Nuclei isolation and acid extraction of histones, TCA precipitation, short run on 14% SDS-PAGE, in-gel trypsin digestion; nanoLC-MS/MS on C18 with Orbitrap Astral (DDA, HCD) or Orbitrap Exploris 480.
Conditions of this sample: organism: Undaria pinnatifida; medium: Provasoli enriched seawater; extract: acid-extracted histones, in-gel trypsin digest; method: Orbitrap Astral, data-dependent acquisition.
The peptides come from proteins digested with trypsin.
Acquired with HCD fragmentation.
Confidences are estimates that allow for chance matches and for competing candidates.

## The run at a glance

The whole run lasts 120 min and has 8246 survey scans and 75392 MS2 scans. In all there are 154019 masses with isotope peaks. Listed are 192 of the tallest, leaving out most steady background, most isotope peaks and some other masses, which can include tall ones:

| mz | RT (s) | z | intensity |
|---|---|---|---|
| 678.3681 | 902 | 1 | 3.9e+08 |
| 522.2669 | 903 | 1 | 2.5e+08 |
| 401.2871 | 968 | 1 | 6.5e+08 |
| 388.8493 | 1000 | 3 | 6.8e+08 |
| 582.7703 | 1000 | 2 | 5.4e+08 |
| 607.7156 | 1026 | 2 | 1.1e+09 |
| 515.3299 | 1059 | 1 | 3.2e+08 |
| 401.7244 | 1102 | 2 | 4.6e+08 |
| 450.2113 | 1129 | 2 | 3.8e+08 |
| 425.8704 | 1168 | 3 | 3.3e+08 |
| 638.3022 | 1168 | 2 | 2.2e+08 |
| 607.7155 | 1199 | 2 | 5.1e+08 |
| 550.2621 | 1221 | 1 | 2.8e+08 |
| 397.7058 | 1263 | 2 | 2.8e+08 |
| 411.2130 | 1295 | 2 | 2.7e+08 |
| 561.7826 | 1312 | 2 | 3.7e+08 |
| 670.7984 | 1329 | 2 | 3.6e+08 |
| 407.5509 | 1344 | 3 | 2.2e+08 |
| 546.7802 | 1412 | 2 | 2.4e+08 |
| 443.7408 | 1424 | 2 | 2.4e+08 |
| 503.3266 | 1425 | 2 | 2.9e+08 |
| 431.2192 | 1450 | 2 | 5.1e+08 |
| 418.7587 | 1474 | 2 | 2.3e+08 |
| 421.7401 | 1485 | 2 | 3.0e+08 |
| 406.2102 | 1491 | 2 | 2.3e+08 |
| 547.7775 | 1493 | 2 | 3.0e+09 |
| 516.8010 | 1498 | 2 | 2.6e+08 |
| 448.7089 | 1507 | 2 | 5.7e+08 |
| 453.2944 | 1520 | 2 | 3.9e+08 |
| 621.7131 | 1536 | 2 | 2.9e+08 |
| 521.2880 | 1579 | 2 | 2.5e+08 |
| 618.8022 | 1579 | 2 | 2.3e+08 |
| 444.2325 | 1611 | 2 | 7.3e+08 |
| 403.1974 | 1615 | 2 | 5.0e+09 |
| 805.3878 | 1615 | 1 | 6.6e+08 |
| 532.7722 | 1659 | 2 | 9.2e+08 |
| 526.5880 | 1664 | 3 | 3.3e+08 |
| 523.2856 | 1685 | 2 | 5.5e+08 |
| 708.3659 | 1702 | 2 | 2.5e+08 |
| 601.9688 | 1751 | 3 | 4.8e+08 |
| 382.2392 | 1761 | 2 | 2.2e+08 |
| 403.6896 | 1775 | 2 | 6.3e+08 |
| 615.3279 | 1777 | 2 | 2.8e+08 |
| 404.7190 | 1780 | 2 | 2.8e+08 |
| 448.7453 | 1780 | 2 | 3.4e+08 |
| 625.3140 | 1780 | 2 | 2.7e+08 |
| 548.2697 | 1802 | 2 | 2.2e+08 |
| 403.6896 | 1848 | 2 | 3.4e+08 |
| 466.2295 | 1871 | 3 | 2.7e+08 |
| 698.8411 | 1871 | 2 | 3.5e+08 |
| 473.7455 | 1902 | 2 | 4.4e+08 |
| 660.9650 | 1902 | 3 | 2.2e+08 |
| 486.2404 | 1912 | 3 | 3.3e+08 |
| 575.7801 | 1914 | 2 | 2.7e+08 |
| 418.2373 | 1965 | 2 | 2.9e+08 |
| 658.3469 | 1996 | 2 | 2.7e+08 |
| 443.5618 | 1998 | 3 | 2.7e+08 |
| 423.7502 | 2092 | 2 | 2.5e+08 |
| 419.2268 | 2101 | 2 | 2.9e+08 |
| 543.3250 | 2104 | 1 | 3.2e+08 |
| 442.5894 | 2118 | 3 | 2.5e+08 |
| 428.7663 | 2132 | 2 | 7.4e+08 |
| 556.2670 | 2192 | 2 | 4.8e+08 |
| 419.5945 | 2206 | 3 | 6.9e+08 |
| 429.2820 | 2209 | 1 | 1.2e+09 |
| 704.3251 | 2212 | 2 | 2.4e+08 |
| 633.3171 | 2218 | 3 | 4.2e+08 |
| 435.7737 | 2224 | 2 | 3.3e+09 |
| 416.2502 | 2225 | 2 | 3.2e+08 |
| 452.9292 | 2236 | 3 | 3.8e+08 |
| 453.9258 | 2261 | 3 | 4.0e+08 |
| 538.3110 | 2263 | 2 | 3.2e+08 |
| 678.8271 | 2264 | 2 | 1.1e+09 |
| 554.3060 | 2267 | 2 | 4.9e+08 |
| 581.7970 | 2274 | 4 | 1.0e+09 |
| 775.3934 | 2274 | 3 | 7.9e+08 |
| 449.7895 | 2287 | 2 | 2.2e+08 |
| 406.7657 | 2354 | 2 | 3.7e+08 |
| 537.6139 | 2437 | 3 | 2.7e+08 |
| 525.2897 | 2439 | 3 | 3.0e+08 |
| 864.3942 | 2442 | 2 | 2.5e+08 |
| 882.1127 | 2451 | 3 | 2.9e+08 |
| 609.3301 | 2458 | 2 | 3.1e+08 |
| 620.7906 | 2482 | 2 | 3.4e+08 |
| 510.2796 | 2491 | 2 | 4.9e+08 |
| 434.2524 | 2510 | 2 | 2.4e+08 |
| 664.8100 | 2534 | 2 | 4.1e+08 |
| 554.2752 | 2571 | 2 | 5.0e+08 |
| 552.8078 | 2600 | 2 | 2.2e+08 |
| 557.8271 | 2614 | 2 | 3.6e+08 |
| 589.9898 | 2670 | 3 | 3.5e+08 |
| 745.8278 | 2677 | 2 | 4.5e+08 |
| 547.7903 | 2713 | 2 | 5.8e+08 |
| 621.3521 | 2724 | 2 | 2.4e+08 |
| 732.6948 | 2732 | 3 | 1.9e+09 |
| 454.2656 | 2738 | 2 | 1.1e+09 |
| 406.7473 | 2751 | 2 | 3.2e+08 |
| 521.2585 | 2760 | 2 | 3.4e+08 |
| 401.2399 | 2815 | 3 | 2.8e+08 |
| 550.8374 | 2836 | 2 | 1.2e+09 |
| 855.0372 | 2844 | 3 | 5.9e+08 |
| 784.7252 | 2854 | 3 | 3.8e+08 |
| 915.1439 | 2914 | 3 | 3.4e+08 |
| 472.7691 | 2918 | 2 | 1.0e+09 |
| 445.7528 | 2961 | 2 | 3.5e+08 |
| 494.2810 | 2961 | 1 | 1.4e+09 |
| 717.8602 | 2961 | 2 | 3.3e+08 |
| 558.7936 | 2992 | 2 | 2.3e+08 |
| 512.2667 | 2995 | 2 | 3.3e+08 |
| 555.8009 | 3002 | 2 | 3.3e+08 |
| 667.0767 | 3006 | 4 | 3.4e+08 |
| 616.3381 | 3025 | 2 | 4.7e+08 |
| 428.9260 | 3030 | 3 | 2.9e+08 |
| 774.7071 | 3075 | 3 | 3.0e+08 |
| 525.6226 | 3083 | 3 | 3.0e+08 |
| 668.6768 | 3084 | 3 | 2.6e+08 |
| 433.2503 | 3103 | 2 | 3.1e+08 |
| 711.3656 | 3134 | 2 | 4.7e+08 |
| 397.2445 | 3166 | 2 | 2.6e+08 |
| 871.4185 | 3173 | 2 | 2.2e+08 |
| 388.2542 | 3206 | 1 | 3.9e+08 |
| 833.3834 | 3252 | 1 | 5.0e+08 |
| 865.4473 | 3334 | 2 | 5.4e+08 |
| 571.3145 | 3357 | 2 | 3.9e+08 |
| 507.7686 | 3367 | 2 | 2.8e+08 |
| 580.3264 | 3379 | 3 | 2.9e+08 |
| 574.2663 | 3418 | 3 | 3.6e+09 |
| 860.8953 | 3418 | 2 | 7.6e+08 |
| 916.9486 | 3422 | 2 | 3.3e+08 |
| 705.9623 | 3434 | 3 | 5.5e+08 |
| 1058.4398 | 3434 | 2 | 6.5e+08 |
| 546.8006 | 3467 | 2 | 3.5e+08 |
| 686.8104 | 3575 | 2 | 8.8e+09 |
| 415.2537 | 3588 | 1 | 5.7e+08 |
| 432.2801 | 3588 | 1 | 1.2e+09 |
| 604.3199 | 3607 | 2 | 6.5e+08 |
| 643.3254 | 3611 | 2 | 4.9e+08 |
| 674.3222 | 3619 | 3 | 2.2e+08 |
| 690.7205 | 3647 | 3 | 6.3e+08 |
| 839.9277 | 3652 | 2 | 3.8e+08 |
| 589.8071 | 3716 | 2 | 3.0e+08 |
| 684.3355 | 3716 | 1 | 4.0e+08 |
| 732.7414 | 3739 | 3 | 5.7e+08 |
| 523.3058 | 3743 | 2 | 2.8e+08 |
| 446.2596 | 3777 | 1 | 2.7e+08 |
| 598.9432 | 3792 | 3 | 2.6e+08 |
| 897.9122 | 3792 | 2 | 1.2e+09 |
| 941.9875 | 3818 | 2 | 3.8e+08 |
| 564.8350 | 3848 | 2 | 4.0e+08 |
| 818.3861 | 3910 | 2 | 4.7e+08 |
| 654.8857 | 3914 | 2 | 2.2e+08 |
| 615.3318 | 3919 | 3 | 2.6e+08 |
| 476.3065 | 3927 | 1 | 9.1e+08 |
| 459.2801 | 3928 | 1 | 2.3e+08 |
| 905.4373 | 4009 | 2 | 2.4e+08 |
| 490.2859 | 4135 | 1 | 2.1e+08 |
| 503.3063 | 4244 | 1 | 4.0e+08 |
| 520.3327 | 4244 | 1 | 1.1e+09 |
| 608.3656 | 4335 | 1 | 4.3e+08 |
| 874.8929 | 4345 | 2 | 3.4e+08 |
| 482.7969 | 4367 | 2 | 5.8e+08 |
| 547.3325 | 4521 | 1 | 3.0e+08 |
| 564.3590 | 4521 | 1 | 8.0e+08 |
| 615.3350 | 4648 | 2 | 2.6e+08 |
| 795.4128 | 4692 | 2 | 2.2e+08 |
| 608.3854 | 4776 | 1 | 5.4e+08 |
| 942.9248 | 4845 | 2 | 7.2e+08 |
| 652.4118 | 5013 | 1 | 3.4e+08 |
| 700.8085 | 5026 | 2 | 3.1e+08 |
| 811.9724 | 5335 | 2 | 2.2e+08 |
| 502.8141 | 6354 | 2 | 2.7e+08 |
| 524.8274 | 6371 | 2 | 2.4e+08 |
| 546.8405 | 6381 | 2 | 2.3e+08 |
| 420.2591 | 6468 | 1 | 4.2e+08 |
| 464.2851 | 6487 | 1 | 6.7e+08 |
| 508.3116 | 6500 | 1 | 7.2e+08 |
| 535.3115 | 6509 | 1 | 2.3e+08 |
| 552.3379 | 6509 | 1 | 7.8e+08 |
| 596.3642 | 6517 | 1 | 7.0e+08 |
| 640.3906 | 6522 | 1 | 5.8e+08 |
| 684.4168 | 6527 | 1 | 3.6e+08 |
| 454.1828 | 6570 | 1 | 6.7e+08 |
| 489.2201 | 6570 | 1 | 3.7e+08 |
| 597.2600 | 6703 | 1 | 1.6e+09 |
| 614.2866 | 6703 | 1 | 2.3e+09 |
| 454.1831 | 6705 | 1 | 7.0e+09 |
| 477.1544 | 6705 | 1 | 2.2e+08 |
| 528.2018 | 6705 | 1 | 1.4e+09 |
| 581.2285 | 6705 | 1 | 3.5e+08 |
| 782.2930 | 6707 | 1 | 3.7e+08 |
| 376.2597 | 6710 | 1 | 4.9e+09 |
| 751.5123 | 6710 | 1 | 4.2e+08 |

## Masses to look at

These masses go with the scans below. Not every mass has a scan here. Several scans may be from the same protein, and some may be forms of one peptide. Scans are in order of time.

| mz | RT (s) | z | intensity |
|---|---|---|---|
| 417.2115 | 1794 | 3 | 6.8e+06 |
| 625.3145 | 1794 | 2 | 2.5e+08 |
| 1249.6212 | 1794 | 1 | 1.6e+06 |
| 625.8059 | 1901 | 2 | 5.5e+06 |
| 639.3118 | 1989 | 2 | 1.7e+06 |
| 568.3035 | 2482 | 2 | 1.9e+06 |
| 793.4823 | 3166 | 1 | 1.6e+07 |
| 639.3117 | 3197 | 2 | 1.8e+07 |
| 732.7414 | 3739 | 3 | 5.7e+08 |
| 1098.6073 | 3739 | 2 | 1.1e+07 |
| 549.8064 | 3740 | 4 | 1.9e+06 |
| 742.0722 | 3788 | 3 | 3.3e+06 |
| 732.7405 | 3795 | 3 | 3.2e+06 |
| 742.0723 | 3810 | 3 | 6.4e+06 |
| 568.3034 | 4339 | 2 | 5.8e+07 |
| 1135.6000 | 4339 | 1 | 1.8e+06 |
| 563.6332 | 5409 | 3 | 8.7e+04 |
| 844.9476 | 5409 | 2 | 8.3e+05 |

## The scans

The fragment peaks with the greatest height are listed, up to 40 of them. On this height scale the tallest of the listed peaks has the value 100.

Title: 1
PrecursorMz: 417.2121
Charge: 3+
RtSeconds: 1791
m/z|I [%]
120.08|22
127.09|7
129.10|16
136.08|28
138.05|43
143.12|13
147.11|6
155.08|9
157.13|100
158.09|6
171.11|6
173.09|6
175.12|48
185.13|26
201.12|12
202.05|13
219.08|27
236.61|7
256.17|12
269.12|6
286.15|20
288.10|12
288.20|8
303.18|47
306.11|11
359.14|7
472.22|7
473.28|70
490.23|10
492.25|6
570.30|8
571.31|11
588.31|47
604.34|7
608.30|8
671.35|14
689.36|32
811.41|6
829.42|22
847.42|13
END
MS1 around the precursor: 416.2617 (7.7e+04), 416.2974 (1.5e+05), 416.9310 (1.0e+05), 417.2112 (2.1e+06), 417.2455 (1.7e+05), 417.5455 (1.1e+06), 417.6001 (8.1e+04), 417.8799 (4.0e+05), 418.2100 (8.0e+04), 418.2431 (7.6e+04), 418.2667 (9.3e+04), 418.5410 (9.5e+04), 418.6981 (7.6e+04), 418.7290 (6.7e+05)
Assignments:
* 143.12 = int(GL-CO)
* 155.08 = int(AT-H2O)
* 157.13 = a2+
* 158.09 = y1-NH3+
* 171.11 = int(GL)
* 173.09 = int(AT)
* 175.12 = y1+
* 185.13 = b2+
* 219.08 = int(AM(+15.99))
* 256.17 = b3+
* 286.15 = y2-NH3+
* 288.10 = int(AM(+15.99)S-H2O)
* 303.18 = y2+
* 306.11 = int(AM(+15.99)S)
* 472.22 = b5-H2O+
* 473.28 = y4+
* 490.23 = b5+
* 570.30 = y5-H2O+
* 588.31 = y5+
* 671.35 = y6-H2O+
* 689.36 = y6+
* 829.42 = y8-H2O+
* 847.42 = y8+
What it could be:
1. AIAM(+15.99)SATDGLQR: very strong, 99%
From: ATP synthase subunit beta (atpB, A0A6B7ILI1, Scytosiphon promiscuus)

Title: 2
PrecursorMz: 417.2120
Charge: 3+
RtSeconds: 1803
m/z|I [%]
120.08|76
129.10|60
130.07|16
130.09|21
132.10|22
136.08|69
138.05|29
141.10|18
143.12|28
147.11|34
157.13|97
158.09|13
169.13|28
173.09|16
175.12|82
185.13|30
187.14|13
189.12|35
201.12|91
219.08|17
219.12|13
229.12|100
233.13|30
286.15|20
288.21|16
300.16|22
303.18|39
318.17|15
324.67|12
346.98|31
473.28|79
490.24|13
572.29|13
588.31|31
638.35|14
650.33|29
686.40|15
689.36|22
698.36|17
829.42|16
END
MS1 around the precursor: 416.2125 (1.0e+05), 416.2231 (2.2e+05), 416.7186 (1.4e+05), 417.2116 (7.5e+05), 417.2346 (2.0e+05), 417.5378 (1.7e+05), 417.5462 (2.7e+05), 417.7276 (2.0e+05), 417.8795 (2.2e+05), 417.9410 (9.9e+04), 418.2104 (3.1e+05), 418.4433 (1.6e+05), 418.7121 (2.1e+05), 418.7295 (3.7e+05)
Same precursor as scan 1 and at about the same time. The peaks in common include scan 1's b2+, y1+, y2+, y4+, y5+ and y6+.
Assignments:
* 157.13 = a2+
* 158.09 = y1-NH3+
* 175.12 = y1+
* 185.13 = b2+
* 303.18 = y2+
* 473.28 = y4+
* 588.31 = y5+
* 689.36 = y6+
* 829.42 = y8-H2O+
What it could be:
1. AIAM(+15.99)SATDGLQR: very strong, 99%
From: ATP synthase subunit beta (atpB, A0A6B7ILI1, Scytosiphon promiscuus)

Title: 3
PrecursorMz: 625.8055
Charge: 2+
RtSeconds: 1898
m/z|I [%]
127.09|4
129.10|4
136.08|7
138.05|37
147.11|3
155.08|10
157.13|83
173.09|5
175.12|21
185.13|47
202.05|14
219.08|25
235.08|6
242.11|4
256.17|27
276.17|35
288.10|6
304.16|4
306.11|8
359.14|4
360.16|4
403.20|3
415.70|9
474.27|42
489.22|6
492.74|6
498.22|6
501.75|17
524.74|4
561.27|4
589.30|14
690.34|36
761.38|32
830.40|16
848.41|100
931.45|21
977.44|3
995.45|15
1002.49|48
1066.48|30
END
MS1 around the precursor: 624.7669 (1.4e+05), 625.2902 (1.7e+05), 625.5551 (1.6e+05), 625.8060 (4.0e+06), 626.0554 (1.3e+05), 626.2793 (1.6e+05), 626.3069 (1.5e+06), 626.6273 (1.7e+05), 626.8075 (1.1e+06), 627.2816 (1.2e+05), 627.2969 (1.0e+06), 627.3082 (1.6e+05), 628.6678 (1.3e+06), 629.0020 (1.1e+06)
Against scan 1, this peptide measures about 0.98 Da heavier. Recurring here: that scan's b2+, b3+ and y1+. Shifted by that mass: scan 1's y2+ to 304.16, y4+ to 474.27, y5+ to 589.30, y6+ to 690.34, y8+ to 848.41.
Assignments:
* 155.08 = int(AT-H2O)
* 157.13 = a2+
* 173.09 = int(AT)
* 175.12 = y1+
* 185.13 = b2+
* 219.08 = int(AM(+15.99))
* 235.08 = int(M(+15.99)S)
* 256.17 = b3+
* 288.10 = int(AM(+15.99)S-H2O)
* 304.16 = y2+
* 306.11 = int(AM(+15.99)S)
* 403.20 = b4+
* 415.70 = y8-H2O++
* 474.27 = y4+
* 489.22 = y9-H2O++
* 498.22 = y9++
* 524.74 = y10-H2O++
* 561.27 = b6+
* 589.30 = y5+
* 690.34 = y6+
* 761.38 = y7+
* 830.40 = y8-H2O+
* 848.41 = y8+
* 931.45 = y9-CH4SO+
* 977.44 = y9-H2O+
* 995.45 = y9+
* 1002.49 = y10-CH4SO+
* 1066.48 = y10+
What it could be:
1. AIAM(+15.99)SATDGLQ(+0.98)R: very strong, 99%
From: ATP synthase subunit beta (atpB, A0A6B7ILI1, Scytosiphon promiscuus)

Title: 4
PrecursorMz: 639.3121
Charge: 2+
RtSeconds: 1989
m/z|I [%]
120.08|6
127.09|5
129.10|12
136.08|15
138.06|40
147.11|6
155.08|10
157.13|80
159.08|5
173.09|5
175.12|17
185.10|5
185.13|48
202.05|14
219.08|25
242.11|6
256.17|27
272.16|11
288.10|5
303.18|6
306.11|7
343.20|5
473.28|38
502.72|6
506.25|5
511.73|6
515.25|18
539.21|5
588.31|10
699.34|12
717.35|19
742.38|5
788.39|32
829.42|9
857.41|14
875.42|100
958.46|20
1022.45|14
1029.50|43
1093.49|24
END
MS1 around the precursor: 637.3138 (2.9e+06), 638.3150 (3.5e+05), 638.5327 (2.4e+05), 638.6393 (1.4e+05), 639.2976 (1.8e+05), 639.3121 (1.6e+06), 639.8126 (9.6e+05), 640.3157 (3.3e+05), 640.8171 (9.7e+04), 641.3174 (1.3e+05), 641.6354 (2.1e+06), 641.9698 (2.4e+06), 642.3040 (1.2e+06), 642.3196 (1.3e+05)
Against scan 1, the neutral mass is about 28.00 Da heavier. Shared peaks include that scan's b2+, b3+, y1+, y2+, y4+ and y5+. Shifted by that mass: scan 1's y6+ to 717.35, y8+ to 875.42.
Assignments:
* 157.13 = a2+
* 159.08 = int(SA)
* 175.12 = y1+
* 185.13 = b2+
* 219.08 = int(AM(+15.99))
* 256.17 = b3+
* 288.10 = int(AM(+15.99)S-H2O)
* 303.18 = y2+
* 306.11 = int(AM(+15.99)S)
* 473.28 = y4+
* 502.72 = y9-H2O++
* 511.73 = y9++
* 588.31 = y5+
* 699.34 = y6-H2O+
* 717.35 = y6+
* 788.39 = y7+
* 857.41 = y8-H2O+
* 875.42 = y8+
* 958.46 = y9-CH4SO+
* 1022.45 = y9+
* 1029.50 = y10-CH4SO+
* 1093.49 = y10+
What it could be:
1. AIAM(+15.99)SAT(+27.99)DGLQR: strong, 90%
From: ATP synthase subunit beta (atpB, A0A6B7ILI1, Scytosiphon promiscuus)

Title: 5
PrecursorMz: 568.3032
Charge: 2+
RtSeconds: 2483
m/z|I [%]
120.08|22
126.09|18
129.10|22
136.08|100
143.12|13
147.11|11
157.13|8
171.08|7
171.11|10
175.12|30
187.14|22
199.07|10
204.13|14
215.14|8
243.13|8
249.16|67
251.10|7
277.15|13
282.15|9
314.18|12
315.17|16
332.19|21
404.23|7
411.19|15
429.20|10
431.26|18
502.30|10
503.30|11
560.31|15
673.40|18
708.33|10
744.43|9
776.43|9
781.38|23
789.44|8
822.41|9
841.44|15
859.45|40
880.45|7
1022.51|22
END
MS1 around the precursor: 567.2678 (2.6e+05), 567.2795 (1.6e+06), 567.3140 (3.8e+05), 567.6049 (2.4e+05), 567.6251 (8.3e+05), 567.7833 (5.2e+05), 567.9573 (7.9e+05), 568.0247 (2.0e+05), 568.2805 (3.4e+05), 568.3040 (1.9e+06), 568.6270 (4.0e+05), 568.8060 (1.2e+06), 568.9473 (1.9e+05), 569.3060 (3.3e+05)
Assignments:
* 129.10 = y1-H2O+
* 136.08 = immonium Y
* 147.11 = y1+
* 204.13 = y2+
* 215.14 = int(LE-CO)
* 243.13 = int(LE)
* 249.16 = a2+
* 277.15 = b2+
* 314.18 = y3-H2O+
* 315.17 = y3-NH3+
* 332.19 = y3+
* 429.20 = int(S(+27.99)ALE)
* 431.26 = y4+
* 560.31 = y5+
* 744.43 = y7+
* 841.44 = y8-H2O+
* 859.45 = y8+
* 1022.51 = y9+
What it could be:
1. IYS(+27.99)ALEVQGK: strong, 90%
From: ATP synthase subunit beta (atpB, A0A6B7ILI1, Scytosiphon promiscuus)

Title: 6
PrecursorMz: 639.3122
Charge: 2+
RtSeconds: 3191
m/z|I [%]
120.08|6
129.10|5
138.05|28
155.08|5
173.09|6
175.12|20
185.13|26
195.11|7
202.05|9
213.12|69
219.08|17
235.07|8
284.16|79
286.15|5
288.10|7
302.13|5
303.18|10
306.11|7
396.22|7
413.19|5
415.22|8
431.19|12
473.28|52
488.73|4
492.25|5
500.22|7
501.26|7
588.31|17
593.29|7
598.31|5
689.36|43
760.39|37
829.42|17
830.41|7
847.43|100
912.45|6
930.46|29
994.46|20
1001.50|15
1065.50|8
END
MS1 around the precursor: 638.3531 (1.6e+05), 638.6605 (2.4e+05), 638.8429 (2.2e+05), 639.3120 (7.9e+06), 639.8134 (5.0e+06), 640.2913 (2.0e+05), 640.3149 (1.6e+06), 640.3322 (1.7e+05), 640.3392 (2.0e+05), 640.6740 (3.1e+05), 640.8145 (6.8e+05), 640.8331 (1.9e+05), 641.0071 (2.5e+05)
Same precursor as scan 4, but 20 min later. A modification may sit on another residue here, which would move the fragments between the two sites. The peaks in common include that scan's y1+, y2+, y4+ and y5+.
Assignments:
* 155.08 = int(AT-H2O)
* 173.09 = int(AT)
* 175.12 = y1+
* 185.13 = a2+
* 195.11 = b2-H2O+
* 213.12 = b2+
* 219.08 = int(AM(+15.99))
* 235.07 = int(M(+15.99)S)
* 284.16 = b3+
* 286.15 = y2-NH3+
* 288.10 = int(AM(+15.99)S-H2O)
* 303.18 = y2+
* 306.11 = int(AM(+15.99)S)
* 413.19 = b4-H2O+
* 415.22 = y8-H2O++
* 431.19 = b4+
* 473.28 = y4+
* 488.73 = y9-H2O++
* 500.22 = b5-H2O+
* 588.31 = y5+
* 689.36 = y6+
* 760.39 = y7+
* 829.42 = y8-H2O+
* 830.41 = y8-NH3+
* 847.43 = y8+
* 930.46 = y9-CH4SO+
* 994.46 = y9+
* 1001.50 = y10-CH4SO+
* 1065.50 = y10+
What it could be:
1. (+27.99)-AIAM(+15.99)SATDGLQR: strong, 85%
2. other: very weak, 15%
From: ATP synthase subunit beta (atpB, A0A6B7ILI1, Scytosiphon promiscuus)

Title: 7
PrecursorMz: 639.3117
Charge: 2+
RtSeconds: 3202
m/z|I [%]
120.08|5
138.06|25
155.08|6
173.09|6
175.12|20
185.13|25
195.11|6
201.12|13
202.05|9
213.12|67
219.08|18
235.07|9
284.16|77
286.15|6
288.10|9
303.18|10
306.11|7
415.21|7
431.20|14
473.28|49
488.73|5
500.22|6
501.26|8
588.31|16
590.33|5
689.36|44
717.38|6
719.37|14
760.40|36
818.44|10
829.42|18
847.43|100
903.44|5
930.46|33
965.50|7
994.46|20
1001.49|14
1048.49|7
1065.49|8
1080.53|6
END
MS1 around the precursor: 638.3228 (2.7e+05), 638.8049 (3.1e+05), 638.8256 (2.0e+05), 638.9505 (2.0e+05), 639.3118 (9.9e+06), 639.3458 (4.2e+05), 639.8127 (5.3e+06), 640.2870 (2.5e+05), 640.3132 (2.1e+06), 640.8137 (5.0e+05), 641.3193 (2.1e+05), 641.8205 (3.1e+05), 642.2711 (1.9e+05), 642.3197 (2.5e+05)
Same precursor as scan 4, but 20 min later. A modification may sit on another residue here, which would move the fragments between the two sites. Recurring here: scan 4's y1+, y2+, y4+ and y5+.
Assignments:
* 155.08 = int(AT-H2O)
* 173.09 = int(AT)
* 175.12 = y1+
* 185.13 = a2+
* 195.11 = b2-H2O+
* 213.12 = b2+
* 219.08 = int(AM(+15.99))
* 235.07 = int(M(+15.99)S)
* 284.16 = b3+
* 286.15 = y2-NH3+
* 288.10 = int(AM(+15.99)S-H2O)
* 303.18 = y2+
* 306.11 = int(AM(+15.99)S)
* 415.21 = y8-H2O++
* 431.20 = b4+
* 473.28 = y4+
* 488.73 = y9-H2O++
* 500.22 = b5-H2O+
* 588.31 = y5+
* 689.36 = y6+
* 760.40 = y7+
* 829.42 = y8-H2O+
* 847.43 = y8+
* 930.46 = y9-CH4SO+
* 994.46 = y9+
* 1065.49 = y10+
What it could be:
1. (+27.99)-AIAM(+15.99)SATDGLQR: strong, 90%
From: ATP synthase subunit beta (atpB, A0A6B7ILI1, Scytosiphon promiscuus)

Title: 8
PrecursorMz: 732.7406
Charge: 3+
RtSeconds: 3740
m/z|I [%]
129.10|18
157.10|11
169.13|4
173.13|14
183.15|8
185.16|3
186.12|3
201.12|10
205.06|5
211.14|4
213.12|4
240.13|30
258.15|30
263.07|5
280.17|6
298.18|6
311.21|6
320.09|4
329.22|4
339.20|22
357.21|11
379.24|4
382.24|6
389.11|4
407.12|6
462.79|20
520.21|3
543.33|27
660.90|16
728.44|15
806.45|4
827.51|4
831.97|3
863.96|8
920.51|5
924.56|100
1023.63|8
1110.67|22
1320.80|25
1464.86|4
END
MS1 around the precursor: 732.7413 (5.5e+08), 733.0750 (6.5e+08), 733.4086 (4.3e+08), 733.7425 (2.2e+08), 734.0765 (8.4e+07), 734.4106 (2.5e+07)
Assignments:
* 129.10 = a2+
* 157.10 = b2+
* 173.13 = int(VT-CO)
* 183.15 = int(PI-CO)
* 186.12 = int(GK)
* 201.12 = int(VT)
* 205.06 = int(M(+15.99)G)
* 211.14 = int(PI)
* 240.13 = b3-H2O+
* 258.15 = b3+
* 263.07 = int(DM(+15.99))
* 280.17 = int(SPI-H2O)
* 298.18 = int(SPI)
* 320.09 = int(DM(+15.99)G)
* 329.22 = a4+
* 339.20 = b4-H2O+
* 357.21 = b4+
* 382.24 = int(PVGK)
* 407.12 = int(DM(+15.99)GS)
* 462.79 = y9++
* 543.33 = y5+
* 660.90 = y13++
* 728.44 = y7+
* 806.45 = y16++
* 827.51 = y8+
* 831.97 = y17-CH4SO++
* 863.96 = y17++
* 920.51 = y18++
* 924.56 = y9+
* 1023.63 = y10+
* 1110.67 = y11+
* 1320.80 = y13+
* 1464.86 = y15+
What it could be:
1. GVTVIDM(+15.99)GSPISVPVGKPTLGR: very strong, 99%
From: ATP synthase subunit beta (atpB, A0A6B7ILI1, Scytosiphon promiscuus)

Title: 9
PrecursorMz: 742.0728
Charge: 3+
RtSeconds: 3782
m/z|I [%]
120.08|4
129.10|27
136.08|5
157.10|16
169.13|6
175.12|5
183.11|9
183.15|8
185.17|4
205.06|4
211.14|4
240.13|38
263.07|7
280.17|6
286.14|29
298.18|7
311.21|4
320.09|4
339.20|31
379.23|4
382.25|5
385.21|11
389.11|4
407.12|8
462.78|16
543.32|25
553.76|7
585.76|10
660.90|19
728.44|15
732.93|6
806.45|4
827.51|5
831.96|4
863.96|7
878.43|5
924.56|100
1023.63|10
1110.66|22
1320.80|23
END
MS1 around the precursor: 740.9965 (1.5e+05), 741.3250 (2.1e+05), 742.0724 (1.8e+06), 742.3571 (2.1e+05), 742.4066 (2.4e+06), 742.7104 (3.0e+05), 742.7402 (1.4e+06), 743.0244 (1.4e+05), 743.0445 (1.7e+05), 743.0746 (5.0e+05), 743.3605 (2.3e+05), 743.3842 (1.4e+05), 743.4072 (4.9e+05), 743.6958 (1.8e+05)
Relative to scan 8, this peptide measures about 28.00 Da heavier. Recurring here: that scan's y9+, y9++, y10+, y11+, y13+, y13++, y16++ and y17++. Moved by the same mass: that scan's b3+ to 286.14, b4+ to 385.21.
Assignments:
* 129.10 = a2+
* 157.10 = b2+
* 175.12 = y1+
* 183.15 = int(PI-CO)
* 205.06 = int(M(+15.99)G)
* 211.14 = int(PI)
* 263.07 = int(DM(+15.99))
* 280.17 = int(SPI-H2O)
* 286.14 = b3+
* 298.18 = int(SPI)
* 320.09 = int(DM(+15.99)G)
* 382.25 = int(PVGK)
* 385.21 = b4+
* 407.12 = int(DM(+15.99)GS)
* 462.78 = y9++
* 543.32 = y5+
* 660.90 = y13++
* 728.44 = y7+
* 732.93 = y15++
* 806.45 = y16++
* 827.51 = y8+
* 831.96 = y17-CH4SO++
* 863.96 = y17++
* 924.56 = y9+
* 1023.63 = y10+
* 1110.66 = y11+
* 1320.80 = y13+
What it could be:
1. GVT(+27.99)VIDM(+15.99)GSPISVPVGKPTLGR: weak, 55%
2. (+27.99)-GVTVIDM(+15.99)GSPISVPVGKPTLGR: very weak, 30%
3. other: very weak, 15%
Too few site-determining ions to place the modification firmly.
From: ATP synthase subunit beta (atpB, A0A6B7ILI1, Scytosiphon promiscuus)

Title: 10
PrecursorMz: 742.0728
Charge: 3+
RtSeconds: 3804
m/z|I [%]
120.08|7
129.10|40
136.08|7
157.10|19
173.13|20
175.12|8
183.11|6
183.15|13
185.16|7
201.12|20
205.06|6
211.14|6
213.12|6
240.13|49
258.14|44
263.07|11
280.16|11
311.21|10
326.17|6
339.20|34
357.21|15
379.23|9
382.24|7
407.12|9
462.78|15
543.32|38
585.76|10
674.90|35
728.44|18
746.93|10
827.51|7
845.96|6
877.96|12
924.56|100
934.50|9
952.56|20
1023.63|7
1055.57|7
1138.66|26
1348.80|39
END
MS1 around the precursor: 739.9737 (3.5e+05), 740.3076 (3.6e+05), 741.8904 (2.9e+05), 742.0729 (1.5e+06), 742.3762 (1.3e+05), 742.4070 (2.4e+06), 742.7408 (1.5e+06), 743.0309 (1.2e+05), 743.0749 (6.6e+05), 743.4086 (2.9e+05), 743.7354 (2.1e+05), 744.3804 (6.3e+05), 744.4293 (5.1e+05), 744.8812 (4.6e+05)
Against scan 8, the neutral mass is about 28.00 Da heavier. Recurring here: that scan's b3+, b4+, y5+, y7+, y8+, y9+, y9++ and y10+. Moved by the same mass, divided by the ion's charge: scan 8's y11+ to 1138.66, y13+ to 1348.80, y13++ to 674.90, y17++ to 877.96, y18++ to 934.50.
Assignments:
* 129.10 = a2+
* 157.10 = b2+
* 173.13 = int(VT-CO)
* 175.12 = y1+
* 183.11 = int(VT-H2O)
* 183.15 = int(PI-CO)
* 201.12 = int(VT)
* 205.06 = int(M(+15.99)G)
* 211.14 = int(PI)
* 240.13 = b3-H2O+
* 258.14 = b3+
* 263.07 = int(DM(+15.99))
* 326.17 = int(PIS(+27.99))
* 339.20 = b4-H2O+
* 357.21 = b4+
* 382.24 = int(PVGK)
* 407.12 = int(DM(+15.99)GS)
* 462.78 = y9++
* 543.32 = y5+
* 674.90 = y13++
* 728.44 = y7+
* 746.93 = y15++
* 827.51 = y8+
* 845.96 = y17-CH4SO++
* 877.96 = y17++
* 924.56 = y9+
* 934.50 = y18++
* 1023.63 = y10+
* 1138.66 = y11+
* 1348.80 = y13+
What it could be:
1. GVTVIDM(+15.99)GSPIS(+27.99)VPVGKPTLGR: strong, 90%
From: ATP synthase subunit beta (atpB, A0A6B7ILI1, Scytosiphon promiscuus)

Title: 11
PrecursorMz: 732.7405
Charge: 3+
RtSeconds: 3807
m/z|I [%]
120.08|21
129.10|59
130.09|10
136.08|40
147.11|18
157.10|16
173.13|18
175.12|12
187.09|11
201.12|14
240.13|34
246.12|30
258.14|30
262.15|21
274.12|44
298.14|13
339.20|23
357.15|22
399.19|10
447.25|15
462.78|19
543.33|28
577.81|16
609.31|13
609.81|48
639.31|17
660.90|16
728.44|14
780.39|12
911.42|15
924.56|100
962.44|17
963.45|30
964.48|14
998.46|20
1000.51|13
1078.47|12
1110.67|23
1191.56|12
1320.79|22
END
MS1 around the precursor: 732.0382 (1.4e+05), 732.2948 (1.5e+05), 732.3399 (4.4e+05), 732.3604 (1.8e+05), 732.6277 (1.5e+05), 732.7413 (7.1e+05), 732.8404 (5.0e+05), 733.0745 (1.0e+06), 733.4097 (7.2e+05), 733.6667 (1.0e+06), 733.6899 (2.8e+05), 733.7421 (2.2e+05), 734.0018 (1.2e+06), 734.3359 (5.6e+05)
The same precursor as scan 8. The peaks in common include scan 8's b3+, y5+, y7+, y9+, y9++, y11+, y13+ and y13++.
Assignments:
* 129.10 = a2+
* 157.10 = b2+
* 173.13 = int(VT-CO)
* 175.12 = y1+
* 201.12 = int(VT)
* 240.13 = b3-H2O+
* 258.14 = b3+
* 339.20 = b4-H2O+
* 462.78 = y9++
* 543.33 = y5+
* 660.90 = y13++
* 728.44 = y7+
* 924.56 = y9+
* 1110.67 = y11+
* 1320.79 = y13+
What it could be:
1. GVTVIDM(+15.99)GSPISVPVGKPTLGR: strong, 90%
From: ATP synthase subunit beta (atpB, A0A6B7ILI1, Scytosiphon promiscuus)

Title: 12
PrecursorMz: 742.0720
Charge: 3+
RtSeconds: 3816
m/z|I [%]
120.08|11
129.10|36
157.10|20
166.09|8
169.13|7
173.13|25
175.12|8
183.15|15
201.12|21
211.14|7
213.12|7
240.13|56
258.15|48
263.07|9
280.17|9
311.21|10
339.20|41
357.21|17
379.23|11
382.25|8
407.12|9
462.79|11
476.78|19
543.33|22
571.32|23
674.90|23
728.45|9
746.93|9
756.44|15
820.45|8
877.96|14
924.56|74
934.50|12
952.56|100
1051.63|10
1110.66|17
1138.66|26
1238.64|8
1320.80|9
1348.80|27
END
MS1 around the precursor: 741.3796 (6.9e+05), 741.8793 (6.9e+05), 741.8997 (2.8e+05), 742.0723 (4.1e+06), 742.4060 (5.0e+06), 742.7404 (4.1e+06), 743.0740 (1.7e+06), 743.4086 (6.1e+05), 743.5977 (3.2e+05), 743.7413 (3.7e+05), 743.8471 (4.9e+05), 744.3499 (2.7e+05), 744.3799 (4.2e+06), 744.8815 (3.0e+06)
Same precursor as scan 10 and at about the same time. A modification may sit on another residue here, which would move the fragments between the two sites. Recurring here: scan 10's b4+, y1+, y11+, y13+, y13++, y15++, y17++ and y18++.
Assignments:
* 129.10 = a2+
* 157.10 = b2+
* 173.13 = int(VT-CO)
* 175.12 = y1+
* 183.15 = int(PI-CO)
* 201.12 = int(VT)
* 211.14 = int(PI)
* 240.13 = b3-H2O+
* 258.15 = b3+
* 263.07 = int(DM(+15.99))
* 339.20 = b4-H2O+
* 357.21 = b4+
* 382.25 = int(PVGK)
* 407.12 = int(DM(+15.99)GS)
* 476.78 = y9++
* 571.32 = y5+
* 674.90 = y13++
* 746.93 = y15++
* 756.44 = y7+
* 820.45 = y16++
* 877.96 = y17++
* 934.50 = y18++
* 952.56 = y9+
* 1051.63 = y10+
* 1138.66 = y11+
* 1348.80 = y13+
What it could be:
1. GVTVIDM(+15.99)GSPISVPVGKPT(+27.99)LGR: moderate, 80%
2. other: very weak, 20%
From: ATP synthase subunit beta (atpB, A0A6B7ILI1, Scytosiphon promiscuus), if the peptide is right

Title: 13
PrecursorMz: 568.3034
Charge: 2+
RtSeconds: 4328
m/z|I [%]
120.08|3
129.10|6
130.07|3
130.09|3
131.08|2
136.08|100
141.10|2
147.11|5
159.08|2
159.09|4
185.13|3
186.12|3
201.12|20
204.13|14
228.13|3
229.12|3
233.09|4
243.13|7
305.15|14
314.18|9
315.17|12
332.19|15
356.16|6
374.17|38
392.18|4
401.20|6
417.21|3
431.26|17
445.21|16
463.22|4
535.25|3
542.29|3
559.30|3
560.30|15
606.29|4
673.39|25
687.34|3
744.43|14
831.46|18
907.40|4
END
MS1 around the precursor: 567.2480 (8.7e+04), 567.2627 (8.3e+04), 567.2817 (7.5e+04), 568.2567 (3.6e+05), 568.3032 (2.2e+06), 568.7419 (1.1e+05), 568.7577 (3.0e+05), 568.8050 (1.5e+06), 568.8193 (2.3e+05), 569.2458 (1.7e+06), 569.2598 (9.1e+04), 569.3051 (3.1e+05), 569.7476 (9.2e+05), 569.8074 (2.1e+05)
Same precursor as scan 5, but 31 min later. A modification may sit on another residue here, which would move the fragments between the two sites. Shared peaks include scan 5's y1+, y2+, y3+, y4+, y5+ and y7+.
Assignments:
* 129.10 = y1-H2O+
* 130.09 = y1-NH3+
* 131.08 = int(SA-CO)
* 136.08 = immonium Y
* 147.11 = y1+
* 159.08 = int(SA)
* 185.13 = int(AL)
* 186.12 = y2-H2O+
* 201.12 = int(EV-CO)
* 204.13 = y2+
* 228.13 = int(VQ)
* 229.12 = int(EV)
* 243.13 = int(LE)
* 305.15 = b2+
* 315.17 = y3-NH3+
* 332.19 = y3+
* 374.17 = b3-H2O+
* 392.18 = b3+
* 401.20 = int(SALE)
* 431.26 = y4+
* 445.21 = b4-H2O+
* 463.22 = b4+
* 542.29 = y5-H2O+
* 559.30 = precursor-H2O++
* 560.30 = y5+
* 673.39 = y6+
* 687.34 = b6-H2O+
* 744.43 = y7+
* 831.46 = y8+
What it could be:
1. (+27.99)-IYSALEVQGK: strong, 90%
From: ATP synthase subunit beta (atpB, A0A6B7ILI1, Scytosiphon promiscuus)

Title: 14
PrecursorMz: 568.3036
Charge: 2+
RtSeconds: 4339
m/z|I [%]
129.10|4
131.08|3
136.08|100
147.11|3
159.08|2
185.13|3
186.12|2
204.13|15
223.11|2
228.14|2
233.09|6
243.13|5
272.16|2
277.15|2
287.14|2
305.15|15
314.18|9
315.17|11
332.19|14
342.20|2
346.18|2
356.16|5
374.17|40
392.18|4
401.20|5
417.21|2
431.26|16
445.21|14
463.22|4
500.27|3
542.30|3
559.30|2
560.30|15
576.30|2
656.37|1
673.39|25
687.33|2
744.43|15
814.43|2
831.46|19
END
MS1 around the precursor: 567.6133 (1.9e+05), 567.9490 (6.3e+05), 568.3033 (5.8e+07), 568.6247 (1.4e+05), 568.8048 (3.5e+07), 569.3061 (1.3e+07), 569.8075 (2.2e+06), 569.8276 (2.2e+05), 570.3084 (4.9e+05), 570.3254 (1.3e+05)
The same precursor as scan 13 and at about the same time. Recurring here: that scan's y1+, y2+, y3+, y4+, y5+, y6+, y7+ and y8+.
Assignments:
* 129.10 = y1-H2O+
* 131.08 = int(SA-CO)
* 136.08 = immonium Y
* 147.11 = y1+
* 159.08 = int(SA)
* 185.13 = int(AL)
* 186.12 = y2-H2O+
* 204.13 = y2+
* 228.14 = int(VQ)
* 243.13 = int(LE)
* 272.16 = int(SAL)
* 277.15 = a2+
* 287.14 = b2-H2O+
* 305.15 = b2+
* 315.17 = y3-NH3+
* 332.19 = y3+
* 342.20 = int(LEV)
* 374.17 = b3-H2O+
* 392.18 = b3+
* 401.20 = int(SALE)
* 431.26 = y4+
* 445.21 = b4-H2O+
* 463.22 = b4+
* 542.30 = y5-H2O+
* 559.30 = precursor-H2O++
* 560.30 = y5+
* 576.30 = b5+
* 673.39 = y6+
* 687.33 = b6-H2O+
* 744.43 = y7+
* 814.43 = y8-NH3+
* 831.46 = y8+
What it could be:
1. (+27.99)-IYSALEVQGK: strong, 85%
2. other: very weak, 15%
From: ATP synthase subunit beta (atpB, A0A6B7ILI1, Scytosiphon promiscuus)

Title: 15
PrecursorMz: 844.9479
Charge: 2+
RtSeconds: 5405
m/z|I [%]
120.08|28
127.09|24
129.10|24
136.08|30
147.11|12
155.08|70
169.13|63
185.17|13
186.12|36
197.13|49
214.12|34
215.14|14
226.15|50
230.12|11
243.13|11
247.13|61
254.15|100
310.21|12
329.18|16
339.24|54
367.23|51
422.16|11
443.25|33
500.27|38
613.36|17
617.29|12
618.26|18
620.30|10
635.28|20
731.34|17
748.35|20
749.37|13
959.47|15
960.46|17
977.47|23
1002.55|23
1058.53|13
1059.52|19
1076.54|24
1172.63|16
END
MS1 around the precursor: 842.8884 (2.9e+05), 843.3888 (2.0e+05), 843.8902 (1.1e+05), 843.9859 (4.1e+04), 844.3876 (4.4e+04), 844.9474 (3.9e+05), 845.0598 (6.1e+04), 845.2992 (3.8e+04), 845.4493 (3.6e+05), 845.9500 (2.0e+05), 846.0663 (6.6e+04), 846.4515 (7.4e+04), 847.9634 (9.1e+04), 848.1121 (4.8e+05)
Assignments:
* 136.08 = immonium Y
* 186.12 = a2+
* 214.12 = b2+
* 247.13 = y2+
* 254.15 = int(GPV)
* 310.21 = int(PVI)
* 329.18 = int(TQV)
* 367.23 = int(VIGP)
* 422.16 = int(NSGY)
* 443.25 = y4+
* 500.27 = y5+
* 613.36 = y6+
* 618.26 = b6-NH3+
* 635.28 = b6+
* 731.34 = b7-NH3+
* 959.47 = b9-H2O+
* 977.47 = b9+
* 1058.53 = b10-H2O+
* 1076.54 = b10+
What it could be:
1. NVNSGYITQVIGPVID: very strong, 99%
From: ATP synthase subunit beta (atpB, A0A6B7ILI1, Scytosiphon promiscuus)

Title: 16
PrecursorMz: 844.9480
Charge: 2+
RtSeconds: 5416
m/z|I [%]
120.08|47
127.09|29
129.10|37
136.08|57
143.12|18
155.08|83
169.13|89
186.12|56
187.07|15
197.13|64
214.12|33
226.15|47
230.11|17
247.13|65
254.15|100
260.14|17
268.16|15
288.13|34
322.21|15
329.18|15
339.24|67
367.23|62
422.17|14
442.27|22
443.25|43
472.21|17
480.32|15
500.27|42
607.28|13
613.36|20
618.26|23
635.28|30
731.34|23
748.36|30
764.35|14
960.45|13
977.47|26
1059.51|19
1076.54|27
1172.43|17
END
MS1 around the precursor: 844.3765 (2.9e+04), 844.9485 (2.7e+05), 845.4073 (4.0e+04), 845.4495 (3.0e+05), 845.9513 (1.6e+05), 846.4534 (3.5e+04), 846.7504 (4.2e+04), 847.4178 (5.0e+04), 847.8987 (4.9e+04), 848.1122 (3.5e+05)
The same precursor as scan 15 and at about the same time. Shared peaks include scan 15's b2+, b6+, b9+, b10+, y2+, y4+, y5+ and y6+.
Assignments:
* 136.08 = immonium Y
* 186.12 = a2+
* 214.12 = b2+
* 247.13 = y2+
* 254.15 = int(GPV)
* 268.16 = int(IGP)
* 329.18 = int(TQV)
* 367.23 = int(VIGP)
* 422.17 = int(NSGY)
* 442.27 = int(ITQV)
* 443.25 = y4+
* 472.21 = b5+
* 500.27 = y5+
* 607.28 = a6+
* 613.36 = y6+
* 635.28 = b6+
* 731.34 = b7-NH3+
* 748.36 = b7+
* 960.45 = b9-NH3+
* 977.47 = b9+
* 1059.51 = b10-NH3+
* 1076.54 = b10+
What it could be:
1. NVNSGYITQVIGPVID: very strong, 99%
From: ATP synthase subunit beta (atpB, A0A6B7ILI1, Scytosiphon promiscuus)

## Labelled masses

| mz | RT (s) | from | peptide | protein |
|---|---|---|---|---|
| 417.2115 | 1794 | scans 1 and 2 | AIAM(+15.99)SATDGLQR | atpB |
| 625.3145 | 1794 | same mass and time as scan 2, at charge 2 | AIAM(+15.99)SATDGLQR | atpB |
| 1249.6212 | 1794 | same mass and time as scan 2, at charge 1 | AIAM(+15.99)SATDGLQR | atpB |
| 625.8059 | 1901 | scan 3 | AIAM(+15.99)SATDGLQ(+0.98)R | atpB |
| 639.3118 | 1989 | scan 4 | AIAM(+15.99)SAT(+27.99)DGLQR | atpB |
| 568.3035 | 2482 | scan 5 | IYS(+27.99)ALEVQGK | atpB |
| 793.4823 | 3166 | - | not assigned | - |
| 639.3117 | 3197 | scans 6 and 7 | (+27.99)-AIAM(+15.99)SATDGLQR | atpB |
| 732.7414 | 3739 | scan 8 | GVTVIDM(+15.99)GSPISVPVGKPTLGR | atpB |
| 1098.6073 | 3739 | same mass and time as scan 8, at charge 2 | GVTVIDM(+15.99)GSPISVPVGKPTLGR | atpB |
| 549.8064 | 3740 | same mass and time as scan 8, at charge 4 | GVTVIDM(+15.99)GSPISVPVGKPTLGR | atpB |
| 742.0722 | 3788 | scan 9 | GVT(+27.99)VIDM(+15.99)GSPISVPVGKPTLGR (site uncertain) | atpB |
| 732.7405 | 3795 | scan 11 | GVTVIDM(+15.99)GSPISVPVGKPTLGR | atpB |
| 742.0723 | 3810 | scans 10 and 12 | GVTVIDM(+15.99)GSPIS(+27.99)VPVGKPTLGR | atpB |
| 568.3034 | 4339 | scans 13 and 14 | (+27.99)-IYSALEVQGK | atpB |
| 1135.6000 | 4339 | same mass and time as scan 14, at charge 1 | (+27.99)-IYSALEVQGK | atpB |
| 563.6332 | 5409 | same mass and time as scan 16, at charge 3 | NVNSGYITQVIGPVID | atpB |
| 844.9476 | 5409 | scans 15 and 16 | NVNSGYITQVIGPVID | atpB |

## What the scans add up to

- Scans 1, 2, 3, 4, 5, 6, 7, 8, 9, 10, 11, 13, 14, 15 and 16: 4 peptides of ATP synthase subunit beta (atpB, A0A6B7ILI1, Scytosiphon promiscuus). These scans cover residues 11-26, 37-46 and 65-98 of its 481 residues. Scan 12 may belong here too.